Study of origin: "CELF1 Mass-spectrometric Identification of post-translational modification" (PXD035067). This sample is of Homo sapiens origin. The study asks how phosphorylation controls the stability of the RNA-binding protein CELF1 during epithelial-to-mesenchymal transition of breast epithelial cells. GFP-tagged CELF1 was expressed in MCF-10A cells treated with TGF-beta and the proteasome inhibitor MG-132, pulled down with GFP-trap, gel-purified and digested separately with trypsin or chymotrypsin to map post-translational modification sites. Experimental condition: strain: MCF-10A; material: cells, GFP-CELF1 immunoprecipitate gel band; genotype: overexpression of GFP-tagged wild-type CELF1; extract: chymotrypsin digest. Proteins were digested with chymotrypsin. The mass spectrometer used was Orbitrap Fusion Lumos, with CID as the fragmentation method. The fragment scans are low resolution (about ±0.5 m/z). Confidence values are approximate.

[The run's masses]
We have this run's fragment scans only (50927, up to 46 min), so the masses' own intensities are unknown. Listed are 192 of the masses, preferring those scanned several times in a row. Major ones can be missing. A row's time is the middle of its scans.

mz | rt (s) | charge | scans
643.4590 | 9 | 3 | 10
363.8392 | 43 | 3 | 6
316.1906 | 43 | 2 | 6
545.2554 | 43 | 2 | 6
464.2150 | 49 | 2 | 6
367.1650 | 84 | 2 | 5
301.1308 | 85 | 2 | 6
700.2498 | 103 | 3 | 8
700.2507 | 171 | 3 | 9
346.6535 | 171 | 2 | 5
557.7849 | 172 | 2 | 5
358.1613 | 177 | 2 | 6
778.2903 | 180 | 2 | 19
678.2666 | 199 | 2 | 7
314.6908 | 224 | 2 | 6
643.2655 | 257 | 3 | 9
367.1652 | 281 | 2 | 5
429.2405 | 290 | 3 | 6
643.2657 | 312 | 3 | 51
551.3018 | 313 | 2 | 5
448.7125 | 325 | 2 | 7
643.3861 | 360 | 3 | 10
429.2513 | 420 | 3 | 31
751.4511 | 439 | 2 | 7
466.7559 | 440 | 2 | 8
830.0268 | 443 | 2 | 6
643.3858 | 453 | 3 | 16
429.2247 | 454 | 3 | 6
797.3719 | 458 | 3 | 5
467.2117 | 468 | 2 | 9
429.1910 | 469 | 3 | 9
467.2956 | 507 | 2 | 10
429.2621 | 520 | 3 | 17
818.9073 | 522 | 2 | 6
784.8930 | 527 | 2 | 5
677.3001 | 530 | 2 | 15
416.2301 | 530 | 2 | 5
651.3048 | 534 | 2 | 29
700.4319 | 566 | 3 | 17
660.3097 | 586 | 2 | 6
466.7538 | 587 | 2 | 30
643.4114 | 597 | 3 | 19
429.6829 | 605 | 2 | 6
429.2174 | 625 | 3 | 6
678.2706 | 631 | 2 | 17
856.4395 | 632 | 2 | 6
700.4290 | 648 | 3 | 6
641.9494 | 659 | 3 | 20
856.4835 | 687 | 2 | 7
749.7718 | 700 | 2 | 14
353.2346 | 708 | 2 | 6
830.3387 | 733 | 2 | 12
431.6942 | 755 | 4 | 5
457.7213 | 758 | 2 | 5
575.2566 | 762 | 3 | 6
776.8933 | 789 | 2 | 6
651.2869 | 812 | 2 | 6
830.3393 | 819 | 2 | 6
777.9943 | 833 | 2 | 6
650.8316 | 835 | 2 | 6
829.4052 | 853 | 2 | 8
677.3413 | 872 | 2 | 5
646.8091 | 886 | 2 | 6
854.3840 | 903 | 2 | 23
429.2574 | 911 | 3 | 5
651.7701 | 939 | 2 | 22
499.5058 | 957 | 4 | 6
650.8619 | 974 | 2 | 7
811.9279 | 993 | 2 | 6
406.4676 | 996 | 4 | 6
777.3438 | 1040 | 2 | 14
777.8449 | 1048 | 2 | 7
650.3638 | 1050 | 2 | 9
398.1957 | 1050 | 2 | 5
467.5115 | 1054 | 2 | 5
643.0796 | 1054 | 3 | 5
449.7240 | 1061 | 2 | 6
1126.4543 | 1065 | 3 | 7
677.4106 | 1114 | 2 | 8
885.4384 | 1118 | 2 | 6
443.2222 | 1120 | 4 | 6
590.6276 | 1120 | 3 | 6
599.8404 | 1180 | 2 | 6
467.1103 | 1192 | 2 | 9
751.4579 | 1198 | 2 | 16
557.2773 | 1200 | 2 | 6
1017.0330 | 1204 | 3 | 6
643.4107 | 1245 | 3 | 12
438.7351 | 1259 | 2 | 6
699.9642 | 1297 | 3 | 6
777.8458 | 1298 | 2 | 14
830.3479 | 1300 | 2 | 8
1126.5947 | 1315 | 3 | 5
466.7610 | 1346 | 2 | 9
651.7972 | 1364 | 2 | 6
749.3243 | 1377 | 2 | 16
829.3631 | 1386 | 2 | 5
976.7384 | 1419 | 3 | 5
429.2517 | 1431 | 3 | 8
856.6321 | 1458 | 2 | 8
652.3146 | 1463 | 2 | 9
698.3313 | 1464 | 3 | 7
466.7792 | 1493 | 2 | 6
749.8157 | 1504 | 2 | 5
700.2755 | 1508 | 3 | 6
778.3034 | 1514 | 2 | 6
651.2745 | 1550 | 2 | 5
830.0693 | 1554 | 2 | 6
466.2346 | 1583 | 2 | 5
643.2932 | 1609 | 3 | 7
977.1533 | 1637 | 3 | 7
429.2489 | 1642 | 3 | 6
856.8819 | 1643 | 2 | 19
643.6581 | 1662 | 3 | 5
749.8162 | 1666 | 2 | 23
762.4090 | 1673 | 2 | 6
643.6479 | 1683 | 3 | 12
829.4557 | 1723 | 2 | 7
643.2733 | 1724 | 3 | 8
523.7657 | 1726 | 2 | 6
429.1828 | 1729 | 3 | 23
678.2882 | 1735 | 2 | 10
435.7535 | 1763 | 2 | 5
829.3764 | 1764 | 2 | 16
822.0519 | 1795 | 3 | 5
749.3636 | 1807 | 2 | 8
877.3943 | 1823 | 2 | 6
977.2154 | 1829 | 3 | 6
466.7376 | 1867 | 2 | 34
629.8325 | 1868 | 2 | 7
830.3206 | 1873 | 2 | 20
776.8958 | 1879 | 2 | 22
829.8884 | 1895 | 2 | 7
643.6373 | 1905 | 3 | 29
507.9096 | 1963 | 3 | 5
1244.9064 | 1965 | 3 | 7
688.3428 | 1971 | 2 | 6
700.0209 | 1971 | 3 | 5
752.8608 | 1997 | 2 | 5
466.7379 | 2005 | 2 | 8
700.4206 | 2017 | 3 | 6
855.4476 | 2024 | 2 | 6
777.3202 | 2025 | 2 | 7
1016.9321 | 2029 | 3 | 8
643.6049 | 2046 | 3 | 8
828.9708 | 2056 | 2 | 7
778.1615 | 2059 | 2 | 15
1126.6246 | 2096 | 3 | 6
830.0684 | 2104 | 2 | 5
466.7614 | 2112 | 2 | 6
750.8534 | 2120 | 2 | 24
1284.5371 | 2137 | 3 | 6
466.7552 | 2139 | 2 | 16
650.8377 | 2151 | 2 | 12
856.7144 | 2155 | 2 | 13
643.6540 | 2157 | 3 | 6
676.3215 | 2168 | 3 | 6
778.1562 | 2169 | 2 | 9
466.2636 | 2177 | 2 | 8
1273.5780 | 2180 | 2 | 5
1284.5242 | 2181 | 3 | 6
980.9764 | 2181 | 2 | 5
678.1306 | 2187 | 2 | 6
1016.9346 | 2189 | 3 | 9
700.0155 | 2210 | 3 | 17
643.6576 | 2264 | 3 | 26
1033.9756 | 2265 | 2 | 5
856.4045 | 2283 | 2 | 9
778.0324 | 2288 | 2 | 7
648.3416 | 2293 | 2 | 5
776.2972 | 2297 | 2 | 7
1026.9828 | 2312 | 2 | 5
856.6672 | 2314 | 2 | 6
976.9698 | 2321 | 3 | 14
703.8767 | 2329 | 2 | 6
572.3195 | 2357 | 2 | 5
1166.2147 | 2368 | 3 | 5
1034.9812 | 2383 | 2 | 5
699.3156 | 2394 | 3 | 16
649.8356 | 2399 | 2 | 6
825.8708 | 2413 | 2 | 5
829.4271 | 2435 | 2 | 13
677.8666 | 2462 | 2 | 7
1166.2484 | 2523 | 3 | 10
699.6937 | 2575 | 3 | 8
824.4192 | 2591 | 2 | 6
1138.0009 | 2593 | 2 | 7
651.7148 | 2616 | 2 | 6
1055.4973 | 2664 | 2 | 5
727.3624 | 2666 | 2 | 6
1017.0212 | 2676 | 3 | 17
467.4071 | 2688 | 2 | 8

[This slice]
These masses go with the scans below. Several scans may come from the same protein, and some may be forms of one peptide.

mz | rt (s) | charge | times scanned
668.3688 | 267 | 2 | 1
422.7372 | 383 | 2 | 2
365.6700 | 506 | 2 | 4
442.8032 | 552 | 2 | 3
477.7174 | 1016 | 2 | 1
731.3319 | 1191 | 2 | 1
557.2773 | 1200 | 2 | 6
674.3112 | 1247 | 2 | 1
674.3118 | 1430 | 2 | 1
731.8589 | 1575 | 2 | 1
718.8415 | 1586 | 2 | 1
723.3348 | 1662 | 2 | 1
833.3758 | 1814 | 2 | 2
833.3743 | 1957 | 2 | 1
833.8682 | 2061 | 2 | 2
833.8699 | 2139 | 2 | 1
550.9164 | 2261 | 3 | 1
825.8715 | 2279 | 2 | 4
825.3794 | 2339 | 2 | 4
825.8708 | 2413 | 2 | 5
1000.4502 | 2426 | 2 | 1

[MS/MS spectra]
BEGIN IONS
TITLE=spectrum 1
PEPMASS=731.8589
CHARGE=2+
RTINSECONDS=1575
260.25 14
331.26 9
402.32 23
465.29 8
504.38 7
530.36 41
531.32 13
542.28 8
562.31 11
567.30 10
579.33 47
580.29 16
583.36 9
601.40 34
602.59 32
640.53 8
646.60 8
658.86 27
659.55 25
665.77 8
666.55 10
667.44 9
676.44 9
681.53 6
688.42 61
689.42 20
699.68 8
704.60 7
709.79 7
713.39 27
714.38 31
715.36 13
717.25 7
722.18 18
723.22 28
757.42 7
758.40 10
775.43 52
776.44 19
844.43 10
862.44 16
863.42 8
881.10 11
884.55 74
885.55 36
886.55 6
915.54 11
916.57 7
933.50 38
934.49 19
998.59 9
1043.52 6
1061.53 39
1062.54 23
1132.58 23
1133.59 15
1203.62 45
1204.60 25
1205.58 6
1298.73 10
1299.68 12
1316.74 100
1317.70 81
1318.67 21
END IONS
Sequence: VSYDNPVSAQAAIQ
Conf.: secure, 99%
Marked peaks:
ion	m/z
b13	1316.74
b13 iso1	1317.70
y9	884.55
y7	688.42
b7	775.43
b5	579.33
b12	1203.62
y5	530.36
b10	1061.53
b9	933.50
y9 iso1	885.55
y6	601.40
precursor-H2O++	723.22
b12 iso1	1204.60
y4	402.32
b11	1132.58
b10 iso1	1062.54
y7 iso1	689.42
b9 iso1	934.49
b7 iso1	776.44
b8	862.44
b5 iso1	580.29
b11 iso1	1133.59
y2	260.25
y5 iso1	531.32
b13-NH3	1299.68
b9-H2O	915.54
b5-NH3	562.31
b8-H2O	844.43
b7-NH3	758.40
b13-H2O	1298.73
b6	676.44
y3	331.26
y6-H2O	583.36
y10	998.59
b8 iso1	863.42
b4	465.29
b7-H2O	757.42
b10-H2O	1043.52

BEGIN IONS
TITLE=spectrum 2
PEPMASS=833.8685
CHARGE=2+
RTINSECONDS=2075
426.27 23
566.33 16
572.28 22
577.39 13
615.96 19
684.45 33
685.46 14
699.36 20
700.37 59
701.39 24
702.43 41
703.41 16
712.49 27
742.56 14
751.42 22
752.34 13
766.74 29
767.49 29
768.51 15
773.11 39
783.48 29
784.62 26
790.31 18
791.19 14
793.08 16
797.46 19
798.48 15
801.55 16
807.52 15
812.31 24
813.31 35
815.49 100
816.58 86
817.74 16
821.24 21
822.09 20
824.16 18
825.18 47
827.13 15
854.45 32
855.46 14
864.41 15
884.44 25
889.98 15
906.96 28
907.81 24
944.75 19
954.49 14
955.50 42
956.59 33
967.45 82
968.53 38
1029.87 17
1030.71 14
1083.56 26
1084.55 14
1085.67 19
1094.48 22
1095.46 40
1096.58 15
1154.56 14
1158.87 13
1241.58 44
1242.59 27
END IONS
Sequence: DNPVSAQAAIQSM[Oxidation]N[Deamidated]GF
Conf.: probable, 95%
Marked peaks:
ion	m/z
b10	967.45
y6	700.37
precursor-H2O++	825.18
y12	1241.58
y9	955.50
b11	1095.46
b10 iso1	968.53
y7	813.31
y9 iso1	956.59
b9	854.45
b8	783.48
b7	712.49
y12 iso1	1242.59
y10	1083.56
y8	884.44
y6 iso1	701.39
b4	426.27
y5	572.28
b6-H2O	566.33
b11 iso1	1096.58
y11	1154.56
y10 iso1	1084.55
b9 iso1	855.46

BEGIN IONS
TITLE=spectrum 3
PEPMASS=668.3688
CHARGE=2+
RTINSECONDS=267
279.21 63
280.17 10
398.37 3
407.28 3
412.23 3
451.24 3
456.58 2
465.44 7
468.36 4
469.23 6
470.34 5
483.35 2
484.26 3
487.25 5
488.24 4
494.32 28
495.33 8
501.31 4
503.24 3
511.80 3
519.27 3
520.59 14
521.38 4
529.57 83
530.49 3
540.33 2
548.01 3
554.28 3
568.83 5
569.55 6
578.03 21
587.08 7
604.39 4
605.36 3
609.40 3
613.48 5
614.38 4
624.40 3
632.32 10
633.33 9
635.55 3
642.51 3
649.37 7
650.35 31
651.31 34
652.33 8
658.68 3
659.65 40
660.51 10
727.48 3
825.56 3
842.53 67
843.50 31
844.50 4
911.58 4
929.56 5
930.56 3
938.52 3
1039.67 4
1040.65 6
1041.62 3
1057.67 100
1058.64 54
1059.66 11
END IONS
Sequence: LKRSKNDSKPY
Conf.: secure, 99%
Marked peaks:
ion	m/z
b9	1057.67
b9++	529.57
b7	842.53
y2	279.21
b9 iso1	1058.64
precursor-H2O++	659.65
b7 iso1	843.50
y4	494.32
b10++	578.03
b9-H2O++	520.59
y4 iso1	495.33
b9-NH3	1040.65
b8	929.56
b5	613.48
b9-H2O	1039.67
b8-H2O	911.58
b4-NH3	468.36
y5	609.40
b7-NH3	825.56
b8 iso1	930.56
y3	407.28
y8	938.52
b6	727.48
b9-NH3 iso1	1041.62
b3	398.37

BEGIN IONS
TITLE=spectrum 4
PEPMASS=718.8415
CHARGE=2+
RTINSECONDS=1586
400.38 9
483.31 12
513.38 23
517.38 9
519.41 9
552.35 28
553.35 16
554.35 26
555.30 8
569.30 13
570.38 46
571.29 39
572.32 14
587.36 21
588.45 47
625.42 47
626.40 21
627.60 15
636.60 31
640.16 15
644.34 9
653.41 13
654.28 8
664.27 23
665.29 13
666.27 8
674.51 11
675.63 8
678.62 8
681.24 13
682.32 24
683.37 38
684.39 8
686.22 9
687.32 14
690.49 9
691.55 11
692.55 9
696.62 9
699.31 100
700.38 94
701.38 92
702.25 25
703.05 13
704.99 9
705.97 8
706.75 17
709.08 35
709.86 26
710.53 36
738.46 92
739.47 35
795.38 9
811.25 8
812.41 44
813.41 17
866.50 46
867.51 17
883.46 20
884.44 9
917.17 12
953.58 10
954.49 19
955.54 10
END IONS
Sequence: PVSAQAAIQSM[Oxidation]NGF
Conf.: probable, 90%
Marked peaks:
ion	m/z
y6	699.31
b8	738.46
b7	625.42
b9	866.50
y7	812.41
y5	571.29
b8 iso1	739.47
b6	554.35
y6-NH3	682.32
b7 iso1	626.40
y8	883.46
y9	954.49
y7 iso1	813.41
b9 iso1	867.51
y5 iso1	572.32
b5	483.31
b10	953.58
y9 iso1	955.54
y7-NH3	795.38
y8 iso1	884.44
b6 iso1	555.30

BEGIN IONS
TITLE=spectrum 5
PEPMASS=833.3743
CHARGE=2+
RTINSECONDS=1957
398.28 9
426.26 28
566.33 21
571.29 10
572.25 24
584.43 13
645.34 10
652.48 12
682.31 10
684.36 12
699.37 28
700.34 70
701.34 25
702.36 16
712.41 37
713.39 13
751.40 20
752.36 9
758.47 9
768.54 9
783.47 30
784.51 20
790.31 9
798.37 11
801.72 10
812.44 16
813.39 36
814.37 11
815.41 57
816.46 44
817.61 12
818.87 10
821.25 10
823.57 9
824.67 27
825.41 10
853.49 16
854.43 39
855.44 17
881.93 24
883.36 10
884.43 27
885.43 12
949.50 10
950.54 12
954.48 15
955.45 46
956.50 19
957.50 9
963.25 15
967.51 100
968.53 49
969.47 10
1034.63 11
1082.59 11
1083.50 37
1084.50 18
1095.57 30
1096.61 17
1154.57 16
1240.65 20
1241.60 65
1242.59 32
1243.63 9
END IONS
Relative to scan 2, the neutral mass is about 0.99 Da lighter. Shared peaks include scan 2's b4, b7, b8, b9, b10 and b11.
Sequence: DNPVSAQAAIQSM[Oxidation]NGF
Conf.: probable, 90%
Marked peaks:
ion	m/z
b10	967.51
b10 iso1	968.53
b9	854.43
b7	712.41
b8	783.47
b11	1095.57
y6	699.37
b4	426.26
precursor-H2O++	824.67
b6-H2O	566.33
y12	1240.65
b8 iso1	784.51
b11 iso1	1096.61
b9 iso1	855.44
y7	812.44
y9	954.48
b6	584.43
b7 iso1	713.39
b10-NH3	950.54
a7	684.36
y10	1082.59
b10-H2O	949.50
y6-NH3	682.31
y5	571.29
y8	883.36
a4	398.28

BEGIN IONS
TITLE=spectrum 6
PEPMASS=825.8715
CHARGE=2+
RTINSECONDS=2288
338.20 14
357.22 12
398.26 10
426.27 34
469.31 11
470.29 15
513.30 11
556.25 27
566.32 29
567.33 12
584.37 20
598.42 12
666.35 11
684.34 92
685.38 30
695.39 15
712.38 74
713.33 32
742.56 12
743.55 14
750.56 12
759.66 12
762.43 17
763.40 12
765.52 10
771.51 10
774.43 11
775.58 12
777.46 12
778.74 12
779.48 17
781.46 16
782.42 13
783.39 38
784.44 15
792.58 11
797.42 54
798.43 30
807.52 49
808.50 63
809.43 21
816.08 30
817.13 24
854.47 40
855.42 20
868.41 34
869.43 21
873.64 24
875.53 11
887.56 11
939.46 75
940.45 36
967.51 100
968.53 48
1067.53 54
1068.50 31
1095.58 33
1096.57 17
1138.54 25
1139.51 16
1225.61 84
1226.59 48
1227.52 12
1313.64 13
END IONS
Compared with scan 2, this peptide measures about 15.99 Da lighter. Shared peaks include scan 2's b4, b7, b8, b9, b10 and b11. Shifted by that mass: scan 2's y5 to 556.25, y6 to 684.34, y7 to 797.42, y8 to 868.41, y9 to 939.46.
Sequence: DNPVSAQAAIQSMN[Deamidated]GF
Conf.: probable, 95%
Marked peaks:
ion	m/z
b10	967.51
y6	684.34
y12	1225.61
y9	939.46
b7	712.38
y7	797.42
y10	1067.53
y12 iso1	1226.59
b10 iso1	968.53
b9	854.47
b8	783.39
y9 iso1	940.45
b4	426.27
y8	868.41
b11	1095.58
b7 iso1	713.33
y10 iso1	1068.50
y6 iso1	685.38
y7 iso1	798.43
b6-H2O	566.32
y5	556.25
y11	1138.54
y8 iso1	869.43
b6	584.37
b9 iso1	855.42
b11 iso1	1096.57
y11 iso1	1139.51
b8 iso1	784.44
b7-NH3	695.39
y3	338.20
b13	1313.64
y4	469.31
b5	513.30
a4	398.26

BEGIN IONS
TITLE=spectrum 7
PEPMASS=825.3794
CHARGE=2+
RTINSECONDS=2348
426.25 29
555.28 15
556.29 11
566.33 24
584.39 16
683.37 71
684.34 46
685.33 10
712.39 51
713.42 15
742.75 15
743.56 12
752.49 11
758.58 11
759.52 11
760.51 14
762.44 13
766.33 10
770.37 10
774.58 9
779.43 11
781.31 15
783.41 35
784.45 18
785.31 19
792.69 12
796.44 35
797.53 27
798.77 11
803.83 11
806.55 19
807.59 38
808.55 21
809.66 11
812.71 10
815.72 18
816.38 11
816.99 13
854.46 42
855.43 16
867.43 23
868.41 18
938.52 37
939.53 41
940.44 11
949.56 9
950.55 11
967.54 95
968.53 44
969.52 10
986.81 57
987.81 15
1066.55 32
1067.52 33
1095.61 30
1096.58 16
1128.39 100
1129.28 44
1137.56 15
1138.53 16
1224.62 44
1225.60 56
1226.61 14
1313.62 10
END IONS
Relative to scan 6, this peptide measures about 0.98 Da lighter. Recurring here: scan 6's b4, b6, b7, b8, b9, b10, b11 and b13.
Sequence: DNPVSAQAAIQSMNGF
Conf.: favoured, 80%
Next best: DNPVSAQAAIQAM[Oxidation]NGF (outside chance, 20%)
Another sequence also explains some of the peaks.
Marked peaks for the leading candidate:
ion	m/z
b10	967.54
y6	683.37
b7	712.39
b10 iso1	968.53
y12	1224.62
b9	854.46
y9	938.52
y7	796.44
b8	783.41
y10	1066.55
b11	1095.61
b4	426.25
b6-H2O	566.33
y8	867.43
b8 iso1	784.45
b11 iso1	1096.58
b6	584.39
b9 iso1	855.43
y11	1137.56
b7 iso1	713.42
y5	555.28
b10-NH3	950.55
precursor-H2O++	816.38
y7-NH3	779.43
b8-NH3	766.33
b13	1313.62
b10-H2O	949.56

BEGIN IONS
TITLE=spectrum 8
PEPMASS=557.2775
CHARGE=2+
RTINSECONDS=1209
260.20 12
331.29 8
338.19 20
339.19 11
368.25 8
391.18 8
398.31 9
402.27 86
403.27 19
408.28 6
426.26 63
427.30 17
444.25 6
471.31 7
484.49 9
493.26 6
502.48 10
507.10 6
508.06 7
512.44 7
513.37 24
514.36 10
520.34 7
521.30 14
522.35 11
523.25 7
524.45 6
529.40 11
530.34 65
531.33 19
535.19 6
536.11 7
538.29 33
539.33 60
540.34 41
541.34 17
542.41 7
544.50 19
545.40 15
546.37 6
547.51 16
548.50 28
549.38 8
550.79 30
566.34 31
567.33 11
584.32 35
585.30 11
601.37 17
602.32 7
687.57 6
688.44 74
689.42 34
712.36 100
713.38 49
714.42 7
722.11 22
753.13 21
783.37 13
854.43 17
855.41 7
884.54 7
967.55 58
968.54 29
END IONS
Against scan 1, this peptide measures about 349.16 Da lighter. Shared peaks include scan 1's y2, y3, y4, y5, y6, y7 and y9. Moved by the same mass: scan 1's b7 to 426.26 (b4 here), b8 to 513.37 (b5 here), b9 to 584.32 (b6 here), b10 to 712.36 (b7 here), b11 to 783.37 (b8 here).
Sequence: DNPVSAQAAIQ
Conf.: secure, 99%
Marked peaks:
ion	m/z
b7	712.36
y4	402.27
y7	688.44
y5	530.34
b4	426.26
b10	967.55
b7 iso1	713.38
b6	584.32
y7 iso1	689.42
b6-H2O	566.34
b10 iso1	968.54
precursor-H2O++	548.50
b5	513.37
y4 iso1	403.27
y5 iso1	531.33
b4 iso1	427.30
b9	854.43
y6	601.37
b8	783.37
y2	260.20
b6 iso1	585.30
b5 iso1	514.36
a4	398.31
y3	331.29
y6 iso1	602.32
y9	884.54
b9 iso1	855.41
b4-H2O	408.28

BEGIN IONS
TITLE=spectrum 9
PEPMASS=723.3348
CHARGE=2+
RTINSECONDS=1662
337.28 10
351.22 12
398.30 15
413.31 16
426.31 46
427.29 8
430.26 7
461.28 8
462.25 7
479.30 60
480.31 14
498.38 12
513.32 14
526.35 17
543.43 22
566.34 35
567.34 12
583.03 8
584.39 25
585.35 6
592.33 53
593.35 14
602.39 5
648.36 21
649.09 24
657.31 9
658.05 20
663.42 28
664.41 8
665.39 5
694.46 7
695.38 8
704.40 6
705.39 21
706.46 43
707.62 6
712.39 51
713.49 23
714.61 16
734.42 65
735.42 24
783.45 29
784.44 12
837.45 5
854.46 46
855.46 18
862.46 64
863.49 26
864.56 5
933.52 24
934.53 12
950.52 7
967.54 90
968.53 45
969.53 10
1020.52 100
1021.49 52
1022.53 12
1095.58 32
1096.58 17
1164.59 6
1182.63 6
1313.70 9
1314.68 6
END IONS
Compared with scan 8, the neutral mass is about 332.11 Da heavier. Shared peaks include scan 8's b4, b5, b6, b7, b8, b9 and b10. Shifted by that mass: that scan's y2 to 592.33 (y5 here), y3 to 663.42 (y6 here), y4 to 734.42 (y7 here), y5 to 862.46 (y8 here), y6 to 933.52 (y9 here).
Sequence: DNPVSAQAAIQSMN
Conf.: favoured, 65%
Next best: DNPVSAQAAIQAM[Oxidation]N (outside chance, 30%)
Another sequence also explains some of the peaks.
Marked peaks for the leading candidate:
ion	m/z
y10	1020.52
b10	967.54
y7	734.42
y8	862.46
y4	479.30
y5	592.33
y10 iso1	1021.49
b7	712.39
b4	426.31
b9	854.46
b10 iso1	968.53
b6-H2O	566.34
b11	1095.58
b8	783.45
y6	663.42
y8 iso1	863.49
b6	584.39
y9	933.52
y7 iso1	735.42
b7 iso1	713.49
b9 iso1	855.46
b11 iso1	1096.58
a4	398.30
y5 iso1	593.35
b5	513.32
y4 iso1	480.31
y3	351.22
b8 iso1	784.44
y9 iso1	934.53
b13	1313.70
b4 iso1	427.29
b7-NH3	695.38
y4-H2O	461.28
y6 iso1	664.41
b10-NH3	950.52
b7-H2O	694.46
b13 iso1	1314.68
b6 iso1	585.35
b12-H2O	1164.59
b12	1182.63
b9-NH3	837.45

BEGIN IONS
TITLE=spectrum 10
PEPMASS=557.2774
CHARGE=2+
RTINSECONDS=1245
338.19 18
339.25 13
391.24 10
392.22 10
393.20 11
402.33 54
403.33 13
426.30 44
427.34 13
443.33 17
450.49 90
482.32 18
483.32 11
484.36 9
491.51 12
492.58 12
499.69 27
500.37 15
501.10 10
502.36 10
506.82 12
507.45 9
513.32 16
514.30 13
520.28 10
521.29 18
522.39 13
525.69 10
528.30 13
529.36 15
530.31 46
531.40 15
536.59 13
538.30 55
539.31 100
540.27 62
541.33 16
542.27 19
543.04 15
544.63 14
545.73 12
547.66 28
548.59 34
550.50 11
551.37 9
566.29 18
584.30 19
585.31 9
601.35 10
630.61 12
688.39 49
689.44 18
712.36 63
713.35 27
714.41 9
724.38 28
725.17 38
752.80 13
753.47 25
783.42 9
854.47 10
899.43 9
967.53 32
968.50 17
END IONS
The same precursor as scan 8. Recurring here: scan 8's b7, b8, b9, b10, y4, y5, y6 and y7.
Sequence: DNPVSAQAAIQ
Conf.: secure, 99%
Marked peaks:
ion	m/z
b7	712.36
y4	402.33
y7	688.39
y5	530.31
b4	426.30
precursor-H2O++	548.59
b10	967.53
b7 iso1	713.35
b6	584.30
y7 iso1	689.44
b6-H2O	566.29
b10 iso1	968.50
b5 or y5-NH3	513.32
y5 iso1	531.40
y4 iso1	403.33
b4 iso1	427.34
y6	601.35
b9	854.47
b6 iso1	585.31
b8	783.42

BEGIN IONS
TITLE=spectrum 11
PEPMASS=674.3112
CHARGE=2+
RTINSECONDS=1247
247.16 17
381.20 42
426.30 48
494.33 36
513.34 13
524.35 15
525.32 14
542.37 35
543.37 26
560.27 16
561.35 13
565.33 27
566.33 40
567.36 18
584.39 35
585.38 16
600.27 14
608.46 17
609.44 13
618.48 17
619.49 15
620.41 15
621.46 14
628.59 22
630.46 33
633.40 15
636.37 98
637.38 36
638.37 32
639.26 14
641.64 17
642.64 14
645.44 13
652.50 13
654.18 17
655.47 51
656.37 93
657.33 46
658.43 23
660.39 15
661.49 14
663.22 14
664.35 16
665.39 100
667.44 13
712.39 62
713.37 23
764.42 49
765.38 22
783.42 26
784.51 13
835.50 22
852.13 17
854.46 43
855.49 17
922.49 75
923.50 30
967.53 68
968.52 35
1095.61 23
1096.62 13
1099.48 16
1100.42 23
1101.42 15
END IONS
Relative to scan 5, the neutral mass is about 318.13 Da lighter. Shared peaks include that scan's b4, b6, b7, b8, b9, b10 and b11. Shifted by that mass: that scan's y6 to 381.20 (y3 here), y7 to 494.33 (y4 here), y8 to 565.33 (y5 here), y9 to 636.37 (y6 here), y10 to 764.42 (y7 here).
Sequence: DNPVSAQAAIQSM[Oxidation]
Conf.: secure, 99%
Marked peaks:
ion	m/z
precursor-H2O++	665.39
y6	636.37
y9	922.49
b10	967.53
b7	712.39
y7	764.42
b4	426.30
b9	854.46
y3	381.20
b6-H2O	566.33
y6 iso1	637.38
y4	494.33
b6	584.39
b10 iso1	968.52
y9 iso1	923.50
y5	565.33
b8	783.42
b7 iso1	713.37
b11	1095.61
y8	835.50
b6-H2O iso1	567.36
b9 iso1	855.49
b6 iso1	585.38
b8 iso1	784.51
b5	513.34
b11 iso1	1096.62

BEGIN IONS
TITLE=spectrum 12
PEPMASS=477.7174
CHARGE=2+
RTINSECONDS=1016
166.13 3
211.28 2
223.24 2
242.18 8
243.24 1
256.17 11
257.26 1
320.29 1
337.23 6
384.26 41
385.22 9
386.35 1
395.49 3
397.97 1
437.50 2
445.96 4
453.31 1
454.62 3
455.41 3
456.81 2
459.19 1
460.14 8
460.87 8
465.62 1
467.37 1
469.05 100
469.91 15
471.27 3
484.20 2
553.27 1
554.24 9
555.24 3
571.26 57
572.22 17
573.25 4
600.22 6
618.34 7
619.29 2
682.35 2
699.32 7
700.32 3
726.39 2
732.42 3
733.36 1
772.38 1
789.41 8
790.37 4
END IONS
Compared with scan 4, this peptide measures about 482.25 Da lighter. Shared peaks include scan 4's y5 and y6. Moved by the same mass: scan 4's b8 to 256.17 (b3 here), b9 to 384.26 (b4 here), b10 to 471.27 (b5 here).
Sequence: AAIQSM[Oxidation]NGF
Conf.: secure, 99%
Marked peaks:
ion	m/z
precursor-H2O++	469.05
y5	571.26
b4	384.26
y5 iso1	572.22
b3	256.17
b4 iso1	385.22
y5-NH3	554.24
b8	789.41
b6	618.34
y6	699.32
y3	337.23
b6-H2O	600.22
b8 iso1	790.37
y5-NH3 iso1	555.24
b7	732.42
y6 iso1	700.32
b5	471.27
y1	166.13
b6 iso1	619.29
y4	484.20
b7 iso1	733.36

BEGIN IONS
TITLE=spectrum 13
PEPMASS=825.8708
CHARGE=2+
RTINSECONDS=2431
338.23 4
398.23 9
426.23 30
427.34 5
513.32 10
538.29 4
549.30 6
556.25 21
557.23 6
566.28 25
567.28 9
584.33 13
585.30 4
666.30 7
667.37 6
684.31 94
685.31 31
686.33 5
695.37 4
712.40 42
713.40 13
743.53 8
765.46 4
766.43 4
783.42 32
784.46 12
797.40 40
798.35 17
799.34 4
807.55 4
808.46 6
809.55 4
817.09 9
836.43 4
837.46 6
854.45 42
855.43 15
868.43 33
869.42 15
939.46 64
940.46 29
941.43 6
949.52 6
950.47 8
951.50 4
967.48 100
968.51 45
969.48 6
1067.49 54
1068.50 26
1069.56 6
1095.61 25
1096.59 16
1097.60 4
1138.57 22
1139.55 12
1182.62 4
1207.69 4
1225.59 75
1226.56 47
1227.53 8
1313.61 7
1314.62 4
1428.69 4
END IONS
Same precursor as scan 6, but 2 min later. Shared peaks include that scan's y5, y6, y7, y8, y9, y10, y11 and y12.
Sequence: DNPVSAQAAIQSMN[Deamidated]GF
Conf.: probable, 95%
Marked peaks:
ion	m/z
b10	967.48
y6	684.31
y12	1225.59
y9	939.46
y10	1067.49
y12 iso1	1226.56
b10 iso1	968.51
b9	854.45
b7	712.40
y7	797.40
y8	868.43
b8	783.42
y6 iso1	685.31
b4	426.23
y9 iso1	940.46
y10 iso1	1068.50
b6-H2O	566.28
b11	1095.61
y11	1138.57
y5	556.25
y7 iso1	798.35
b11 iso1	1096.59
b9 iso1	855.43
y8 iso1	869.42
b7 iso1	713.40
b6	584.33
y11 iso1	1139.55
b8 iso1	784.46
b5	513.32
a4	398.23
precursor-H2O++	817.09
b10-NH3	950.47
y6-H2O	666.30
b13	1313.61
y5 iso1	557.23
b9-NH3	837.46
b10-H2O	949.52
b4 iso1	427.34
b8-NH3	766.43
y5-H2O	538.29
b8-H2O	765.46
b10-NH3 iso1	951.50
b13 iso1	1314.62
y12-H2O	1207.69
y3	338.23
b12	1182.62
b9-H2O	836.43
b7-NH3	695.37
b6 iso1	585.30
b14	1428.69

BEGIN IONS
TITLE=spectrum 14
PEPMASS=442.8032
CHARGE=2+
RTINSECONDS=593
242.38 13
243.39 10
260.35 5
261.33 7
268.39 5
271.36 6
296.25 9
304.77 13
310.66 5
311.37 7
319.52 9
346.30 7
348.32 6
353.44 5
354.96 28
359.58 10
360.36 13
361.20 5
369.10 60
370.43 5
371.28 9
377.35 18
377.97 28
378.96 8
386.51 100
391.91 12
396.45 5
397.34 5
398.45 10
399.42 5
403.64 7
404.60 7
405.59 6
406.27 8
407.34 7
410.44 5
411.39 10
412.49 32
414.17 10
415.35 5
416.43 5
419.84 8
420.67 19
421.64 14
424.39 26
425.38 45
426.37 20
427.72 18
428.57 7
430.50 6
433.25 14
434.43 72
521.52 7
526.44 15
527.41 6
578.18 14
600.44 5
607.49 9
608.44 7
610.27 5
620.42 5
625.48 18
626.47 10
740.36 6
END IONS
Sequence: KRLKVQL
Conf.: secure, 99%
Marked peaks:
ion	m/z
b5	625.48
b4	526.44
b3	398.45
b5-H2O	607.49
b4 iso1	527.41
y2	260.35
y5	600.44
a3	370.43

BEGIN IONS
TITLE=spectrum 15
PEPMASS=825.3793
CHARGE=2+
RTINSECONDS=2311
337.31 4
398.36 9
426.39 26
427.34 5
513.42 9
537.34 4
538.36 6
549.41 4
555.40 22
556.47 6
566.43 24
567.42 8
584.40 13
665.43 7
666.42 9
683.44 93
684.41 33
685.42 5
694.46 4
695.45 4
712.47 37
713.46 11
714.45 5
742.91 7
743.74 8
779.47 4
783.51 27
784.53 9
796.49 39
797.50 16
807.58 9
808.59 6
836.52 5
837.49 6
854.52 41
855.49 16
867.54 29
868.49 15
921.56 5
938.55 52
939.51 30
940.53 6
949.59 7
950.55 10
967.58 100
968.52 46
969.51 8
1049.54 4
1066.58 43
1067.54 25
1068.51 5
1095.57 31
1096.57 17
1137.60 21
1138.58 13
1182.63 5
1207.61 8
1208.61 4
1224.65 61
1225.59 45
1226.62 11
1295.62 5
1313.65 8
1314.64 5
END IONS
Against scan 13, this peptide measures about 0.98 Da lighter. Recurring here: scan 13's b6, b7, b8, b9, b10, b11, b12 and b13.
Sequence: DNPVSAQAAIQSMNGF
Conf.: secure, 98%
Marked peaks:
ion	m/z
b10	967.58
y6	683.44
y12	1224.65
y9	938.55
b10 iso1	968.52
y12 iso1	1225.59
y10	1066.58
b9	854.52
y7	796.49
b7	712.47
y6 iso1	684.41
b11	1095.57
y9 iso1	939.51
y8	867.54
b8	783.51
b4	426.39
y10 iso1	1067.54
b6-H2O	566.43
y5	555.40
y11	1137.60
b11 iso1	1096.57
y7 iso1	797.50
b9 iso1	855.49
y8 iso1	868.49
b6	584.40
y11 iso1	1138.58
b7 iso1	713.46
b10-NH3	950.55
b5	513.42
a4	398.36
y6-NH3	666.42
b8 iso1	784.53
y12-NH3	1207.61
b13	1313.65
y6-H2O	665.43
b10-H2O	949.59
y5-NH3	538.36
b9-NH3	837.49
y9-NH3	921.56
b12	1182.63
b13 iso1	1314.64
b4 iso1	427.34
b9-H2O	836.52
y3	337.31
b7-NH3	695.45
y10-NH3	1049.54
y7-NH3	779.47
y5-H2O	537.34
y12-NH3 iso1	1208.61
b7-H2O	694.46

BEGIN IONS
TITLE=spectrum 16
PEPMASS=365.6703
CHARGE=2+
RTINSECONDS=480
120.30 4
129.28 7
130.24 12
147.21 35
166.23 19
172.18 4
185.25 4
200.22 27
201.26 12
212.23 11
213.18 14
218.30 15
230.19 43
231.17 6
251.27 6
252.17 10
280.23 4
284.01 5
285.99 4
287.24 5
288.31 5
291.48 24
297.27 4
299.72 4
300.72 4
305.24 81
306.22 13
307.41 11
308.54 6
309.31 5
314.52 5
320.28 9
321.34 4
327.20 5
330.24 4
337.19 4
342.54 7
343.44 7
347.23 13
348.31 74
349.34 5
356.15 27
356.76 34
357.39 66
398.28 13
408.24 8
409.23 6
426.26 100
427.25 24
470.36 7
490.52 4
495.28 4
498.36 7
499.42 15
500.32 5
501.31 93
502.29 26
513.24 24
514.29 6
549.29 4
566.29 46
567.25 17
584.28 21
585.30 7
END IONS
Compared with scan 10, this peptide measures about 383.21 Da lighter. Shared peaks include that scan's b4 and b6. Moved by the same mass: scan 10's y5 to 147.21 (y1 here), y6 to 218.30 (y2 here), y7 to 305.24 (y3 here).
Sequence: DNPVSAQ
Conf.: secure, 99%
Marked peaks:
ion	m/z
b4	426.26
y5	501.31
y3	305.24
b6-H2O	566.29
b2	230.19
y1	147.21
precursor-H2O++	356.76
y2-H2O	200.22
y5 iso1	502.29
b4 iso1	427.25
b5	513.24
b6	584.28
b6-H2O iso1	567.25
y2	218.30
b2-NH3	213.18
a4	398.28
b2-H2O	212.23
b4-H2O	408.24
b6 iso1	585.30
b5 iso1	514.29
y3-H2O	287.24
b3	327.20
b5-H2O	495.28

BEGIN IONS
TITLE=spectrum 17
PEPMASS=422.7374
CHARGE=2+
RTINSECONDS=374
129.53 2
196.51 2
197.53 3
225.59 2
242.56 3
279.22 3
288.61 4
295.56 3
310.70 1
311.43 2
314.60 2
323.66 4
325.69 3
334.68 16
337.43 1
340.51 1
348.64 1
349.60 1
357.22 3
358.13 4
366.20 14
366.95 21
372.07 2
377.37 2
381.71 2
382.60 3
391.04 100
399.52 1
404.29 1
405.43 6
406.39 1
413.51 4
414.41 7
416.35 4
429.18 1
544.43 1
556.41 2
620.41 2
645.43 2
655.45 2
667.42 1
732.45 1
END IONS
Sequence: [Gln->pyro-Glu]-QIGM[Oxidation]KRL
Conf.: secure, 98%
Marked peaks:
ion	m/z
y6++	366.95
y3	416.35

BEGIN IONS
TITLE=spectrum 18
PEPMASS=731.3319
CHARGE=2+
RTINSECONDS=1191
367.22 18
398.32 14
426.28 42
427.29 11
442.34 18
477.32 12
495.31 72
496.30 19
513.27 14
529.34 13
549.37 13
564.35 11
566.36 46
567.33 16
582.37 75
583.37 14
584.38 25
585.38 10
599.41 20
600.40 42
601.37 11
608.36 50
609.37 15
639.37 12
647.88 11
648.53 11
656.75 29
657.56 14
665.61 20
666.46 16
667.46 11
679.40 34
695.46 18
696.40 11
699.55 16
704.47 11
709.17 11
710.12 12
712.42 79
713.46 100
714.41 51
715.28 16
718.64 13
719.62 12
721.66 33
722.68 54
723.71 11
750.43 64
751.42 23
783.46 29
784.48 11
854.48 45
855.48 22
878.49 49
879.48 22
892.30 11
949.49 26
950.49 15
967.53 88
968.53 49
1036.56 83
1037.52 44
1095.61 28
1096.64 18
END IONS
Compared with scan 11, this peptide measures about 114.04 Da heavier. The peaks in common include that scan's b4, b5, b6, b7, b8, b9, b10 and b11. Shifted by that mass: scan 11's y3 to 495.31 (y4 here), y4 to 608.36 (y5 here), y5 to 679.40 (y6 here), y6 to 750.43 (y7 here), y7 to 878.49 (y8 here).
Sequence: DNPVSAQAAIQSM[Oxidation]N
Conf.: secure, 99%
Marked peaks:
ion	m/z
b10	967.53
y10	1036.56
b7	712.42
y4	495.31
y7	750.43
precursor-H2O++	722.68
y5	608.36
y8	878.49
b10 iso1	968.53
b6-H2O	566.36
b9	854.48
y10 iso1	1037.52
b4	426.28
y6	679.40
b8	783.46
b11	1095.61
y9	949.49
b6	584.38
y7 iso1	751.42
b9 iso1	855.48
y8 iso1	879.48
y3	367.22
b11 iso1	1096.64
b7-NH3	695.46
y5 iso1	609.37
y9 iso1	950.49
a4	398.32
b5	513.27
b4 iso1	427.29
b8 iso1	784.48
b6 iso1	585.38

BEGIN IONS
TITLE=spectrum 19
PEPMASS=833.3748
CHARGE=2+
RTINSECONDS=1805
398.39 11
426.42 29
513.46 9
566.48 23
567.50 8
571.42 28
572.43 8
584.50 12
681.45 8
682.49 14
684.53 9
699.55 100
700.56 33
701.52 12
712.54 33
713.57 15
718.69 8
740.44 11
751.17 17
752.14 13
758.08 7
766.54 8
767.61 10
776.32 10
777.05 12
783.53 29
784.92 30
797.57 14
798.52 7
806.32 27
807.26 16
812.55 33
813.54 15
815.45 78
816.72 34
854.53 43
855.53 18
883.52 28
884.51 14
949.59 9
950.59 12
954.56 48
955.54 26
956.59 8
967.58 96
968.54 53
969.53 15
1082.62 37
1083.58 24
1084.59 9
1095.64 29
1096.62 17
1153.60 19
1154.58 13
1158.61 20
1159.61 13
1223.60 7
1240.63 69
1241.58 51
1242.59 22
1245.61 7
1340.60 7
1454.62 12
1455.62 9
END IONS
Same precursor as scan 5, but 3 min earlier. The peaks in common include that scan's b11, y5, y6, y7, y8, y9, y10 and y12.
Sequence: DNPVSAQAAIQSM[Oxidation]NGF
Conf.: secure, 99%
Marked peaks:
ion	m/z
y6	699.55
b10	967.58
y12	1240.63
b10 iso1	968.54
y12 iso1	1241.58
y9	954.56
b9	854.53
y10	1082.62
y7	812.55
b7	712.54
y6 iso1	700.56
b4	426.42
b8	783.53
b11	1095.64
y8	883.52
y5	571.42
y9 iso1	955.54
y10 iso1	1083.58
b6-H2O	566.48
y11	1153.60
b9 iso1	855.53
b11 iso1	1096.62
b7 iso1	713.57
y7 iso1	813.54
y8 iso1	884.51
y11 iso1	1154.58
b6	584.50
b10-NH3	950.59
a4	398.39
a7	684.53
b5	513.46
b10-H2O	949.59
y6-H2O	681.45
b6-H2O iso1	567.50
y5 iso1	572.43
b8-NH3	766.54
y12-NH3	1223.60

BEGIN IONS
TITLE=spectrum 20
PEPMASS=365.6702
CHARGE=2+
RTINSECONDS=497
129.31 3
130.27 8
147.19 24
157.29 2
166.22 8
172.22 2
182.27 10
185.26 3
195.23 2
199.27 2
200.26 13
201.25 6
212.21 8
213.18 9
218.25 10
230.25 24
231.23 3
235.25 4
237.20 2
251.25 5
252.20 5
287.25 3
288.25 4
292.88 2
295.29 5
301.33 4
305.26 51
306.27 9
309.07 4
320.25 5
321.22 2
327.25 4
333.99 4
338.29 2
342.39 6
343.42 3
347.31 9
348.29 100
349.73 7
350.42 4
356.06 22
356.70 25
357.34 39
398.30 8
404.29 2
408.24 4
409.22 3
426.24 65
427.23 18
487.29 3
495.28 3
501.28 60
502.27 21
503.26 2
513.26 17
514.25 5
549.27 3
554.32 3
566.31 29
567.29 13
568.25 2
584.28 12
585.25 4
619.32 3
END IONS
The same precursor as scan 16 and at about the same time. The peaks in common include that scan's b3, b4, b5, b6, y1, y2, y3 and y5.
Sequence: DNPVSAQ
Conf.: secure, 99%
Marked peaks:
ion	m/z
b4	426.24
y5	501.28
y3	305.26
b6-H2O	566.31
precursor-H2O++	356.70
b2	230.25
y1	147.19
y5 iso1	502.27
b4 iso1	427.23
b5	513.26
y2-H2O	200.26
b6	584.28
y2	218.25
b2-NH3	213.18
b2-H2O	212.21
b5 iso1	514.25
b6 iso1	585.25
b4-H2O	408.24
b3	327.25
b5-H2O	495.28
y3-H2O	287.25
y4	404.29

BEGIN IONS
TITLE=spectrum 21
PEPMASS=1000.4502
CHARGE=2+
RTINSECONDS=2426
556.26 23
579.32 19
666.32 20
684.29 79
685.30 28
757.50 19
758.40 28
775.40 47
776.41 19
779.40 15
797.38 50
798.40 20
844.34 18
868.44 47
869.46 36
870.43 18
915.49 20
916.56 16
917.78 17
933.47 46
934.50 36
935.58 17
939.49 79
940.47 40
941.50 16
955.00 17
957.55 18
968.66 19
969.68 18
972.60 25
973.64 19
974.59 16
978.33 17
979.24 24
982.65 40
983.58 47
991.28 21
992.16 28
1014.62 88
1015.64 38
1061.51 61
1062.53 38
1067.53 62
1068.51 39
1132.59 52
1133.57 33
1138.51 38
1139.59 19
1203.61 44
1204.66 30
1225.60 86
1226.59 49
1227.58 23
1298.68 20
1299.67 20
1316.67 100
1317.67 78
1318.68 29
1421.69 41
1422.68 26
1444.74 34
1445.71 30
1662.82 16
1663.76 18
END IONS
Against scan 6, the neutral mass is about 349.16 Da heavier. Shared peaks include scan 6's y5, y6, y7, y8, y9, y10, y11 and y12. Moved by the same mass: scan 6's b4 to 775.40 (b7 here), b6 to 933.47 (b9 here), b7 to 1061.51 (b10 here), b8 to 1132.59 (b11 here), b9 to 1203.61 (b12 here).
Sequence: VSYDNPVSAQAAIQSMN[Deamidated]GF
Conf.: probable, 95%
Marked peaks:
ion	m/z
b13	1316.67
y12	1225.60
y6	684.29
y9	939.49
b13 iso1	1317.67
y10	1067.53
b10	1061.51
b11	1132.59
y7	797.38
y12 iso1	1226.59
y8	868.44
b7	775.40
b9	933.47
b12	1203.61
y14	1421.69
y9 iso1	940.47
y10 iso1	1068.51
b10 iso1	1062.53
y11	1138.51
b14	1444.74
b11 iso1	1133.57
b12 iso1	1204.66
b14 iso1	1445.71
y6 iso1	685.30
b7-NH3	758.40
y14 iso1	1422.68
y5	556.26
y7 iso1	798.40
b13-NH3	1299.67
y6-H2O	666.32
b9-H2O	915.49
b13-H2O	1298.68
b5	579.32
b7 iso1	776.41
y11 iso1	1139.59
b7-H2O	757.50
b16 iso1	1663.76
b8-H2O	844.34
b16	1662.82
y7-H2O	779.40

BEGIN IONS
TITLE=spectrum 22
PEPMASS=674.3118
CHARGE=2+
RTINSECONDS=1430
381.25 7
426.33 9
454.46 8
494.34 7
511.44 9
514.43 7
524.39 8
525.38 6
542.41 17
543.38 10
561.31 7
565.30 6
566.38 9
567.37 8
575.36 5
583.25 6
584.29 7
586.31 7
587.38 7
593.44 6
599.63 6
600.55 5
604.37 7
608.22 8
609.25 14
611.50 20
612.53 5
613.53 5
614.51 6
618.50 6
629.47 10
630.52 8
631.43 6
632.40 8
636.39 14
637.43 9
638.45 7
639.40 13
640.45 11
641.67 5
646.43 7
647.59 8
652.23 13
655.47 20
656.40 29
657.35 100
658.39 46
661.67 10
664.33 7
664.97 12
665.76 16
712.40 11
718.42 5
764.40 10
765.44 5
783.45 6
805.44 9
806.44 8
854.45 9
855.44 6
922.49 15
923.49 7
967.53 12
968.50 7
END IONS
The same precursor as scan 11, but 3 min later. The peaks in common include that scan's b9, b10, y3, y4, y5, y6, y7 and y9.
Sequence: DNPVSAQAAIQSM[Oxidation]
Conf.: secure, 99%
Marked peaks:
ion	m/z
y9	922.49
y6	636.39
b10	967.53
b7	712.40
y7	764.40
b4	426.33
b6-H2O	566.38
b9	854.45
b6	584.29
y4	494.34
b10 iso1	968.50
y3	381.25
y9 iso1	923.49
y5	565.30
b8	783.45

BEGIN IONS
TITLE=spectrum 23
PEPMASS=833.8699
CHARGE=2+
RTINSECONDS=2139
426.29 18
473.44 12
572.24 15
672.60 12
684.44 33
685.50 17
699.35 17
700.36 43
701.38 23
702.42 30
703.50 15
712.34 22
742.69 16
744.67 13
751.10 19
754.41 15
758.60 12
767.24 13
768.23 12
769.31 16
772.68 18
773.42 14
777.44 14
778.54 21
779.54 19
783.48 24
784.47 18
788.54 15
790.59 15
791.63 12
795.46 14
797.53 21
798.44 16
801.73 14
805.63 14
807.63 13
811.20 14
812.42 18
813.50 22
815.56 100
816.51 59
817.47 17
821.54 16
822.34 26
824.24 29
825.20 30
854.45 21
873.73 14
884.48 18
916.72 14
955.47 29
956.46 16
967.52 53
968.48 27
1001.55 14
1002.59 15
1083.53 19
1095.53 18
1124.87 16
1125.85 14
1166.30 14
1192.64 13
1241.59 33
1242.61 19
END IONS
The same precursor as scan 2. The peaks in common include that scan's b11, y5, y6, y7, y8, y9, y10 and y12.
Sequence: DNPVSAQAAIQSM[Oxidation]N[Deamidated]GF
Conf.: probable, 85%
Marked peaks:
ion	m/z
b10	967.52
y6	700.36
y12	1241.59
a7	684.44
precursor-H2O++	825.20
y9	955.47
b10 iso1	968.48
b8	783.48
y6 iso1	701.38
y7	813.50
b7	712.34
b9	854.45
y10	1083.53
y12 iso1	1242.61
b11	1095.53
y8	884.48
b4	426.29
y9 iso1	956.46
y5	572.24

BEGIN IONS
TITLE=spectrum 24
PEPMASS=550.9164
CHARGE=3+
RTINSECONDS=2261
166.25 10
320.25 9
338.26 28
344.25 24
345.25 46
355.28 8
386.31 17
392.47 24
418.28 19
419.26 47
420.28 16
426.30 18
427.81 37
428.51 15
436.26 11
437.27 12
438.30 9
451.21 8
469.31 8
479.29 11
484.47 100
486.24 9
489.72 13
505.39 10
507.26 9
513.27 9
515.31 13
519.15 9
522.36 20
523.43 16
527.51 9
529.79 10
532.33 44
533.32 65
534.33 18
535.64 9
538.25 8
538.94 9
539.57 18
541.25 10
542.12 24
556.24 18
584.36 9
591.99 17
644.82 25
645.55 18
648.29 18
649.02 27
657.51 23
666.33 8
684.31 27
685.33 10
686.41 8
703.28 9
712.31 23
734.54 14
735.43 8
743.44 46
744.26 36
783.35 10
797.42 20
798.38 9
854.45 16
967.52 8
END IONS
Same neutral mass as scan 13, at another charge, but 3 min earlier. The peaks in common include that scan's b7, b8, b9, b10, y3, y5, y6 and y7.
Sequence: DNPVSAQAAIQSMN[Deamidated]GF
Conf.: probable, 90%
Marked peaks:
ion	m/z
b10++	484.47
b15++	743.44
b9++	427.81
y3	338.26
y6	684.31
b8++	392.47
b7	712.31
b13++	657.51
y7	797.42
y5	556.24
b4	426.30
b12++	591.99
b9	854.45
b15-H2O++	734.54
y6 iso1	685.33
y1	166.25
b8	783.35
y7 iso1	798.38
b6	584.36
b5	513.27
y4-H2O	451.21
y4	469.31
y6-H2O	666.33
y5-H2O	538.25
b10	967.52

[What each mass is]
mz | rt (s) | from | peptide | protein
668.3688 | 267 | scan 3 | LKRSKNDSKPY | CELF1 (or a close relative)
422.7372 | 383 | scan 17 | [Gln->pyro-Glu]-QIGM[Oxidation]KRL | CELF1 (or a close relative)
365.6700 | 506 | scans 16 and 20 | DNPVSAQ | CELF1 (or a close relative)
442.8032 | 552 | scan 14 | KRLKVQL | CELF1 (or a close relative)
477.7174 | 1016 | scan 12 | AAIQSM[Oxidation]NGF | CELF1
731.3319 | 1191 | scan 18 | DNPVSAQAAIQSM[Oxidation]N | CELF1
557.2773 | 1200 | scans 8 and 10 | DNPVSAQAAIQ | CELF1 (or a close relative)
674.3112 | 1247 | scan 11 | DNPVSAQAAIQSM[Oxidation] | CELF1
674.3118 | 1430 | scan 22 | DNPVSAQAAIQSM[Oxidation] | CELF1
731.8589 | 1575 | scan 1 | VSYDNPVSAQAAIQ | CELF1 (or a close relative)
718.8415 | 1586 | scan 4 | PVSAQAAIQSM[Oxidation]NGF | CELF1
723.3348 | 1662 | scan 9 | DNPVSAQAAIQSMN (uncertain) | CELF1, if the peptide is right
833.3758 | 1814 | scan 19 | DNPVSAQAAIQSM[Oxidation]NGF | CELF1
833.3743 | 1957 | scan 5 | DNPVSAQAAIQSM[Oxidation]NGF | CELF1
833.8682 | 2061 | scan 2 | DNPVSAQAAIQSM[Oxidation]N[Deamidated]GF | CELF1
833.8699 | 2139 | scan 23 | DNPVSAQAAIQSM[Oxidation]N[Deamidated]GF | CELF1
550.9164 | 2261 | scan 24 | DNPVSAQAAIQSMN[Deamidated]GF | CELF1
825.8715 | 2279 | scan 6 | DNPVSAQAAIQSMN[Deamidated]GF | CELF1
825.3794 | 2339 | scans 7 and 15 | DNPVSAQAAIQSMNGF | CELF1
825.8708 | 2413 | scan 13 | DNPVSAQAAIQSMN[Deamidated]GF | CELF1
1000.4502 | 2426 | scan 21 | VSYDNPVSAQAAIQSMN[Deamidated]GF | CELF1

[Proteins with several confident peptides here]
- Scans 1, 2, 3, 4, 5, 6, 8, 10, 11, 12, 13, 14, 15, 16, 17, 18, 19, 20, 21, 22, 23 and 24: 12 peptides of CUGBP Elav-like family member 1 (CELF1, Q92879). These scans cover residues 447-486 of its 486 residues. 6 of the peptides could also come from a close relative. Scans 7 and 9 may belong here too.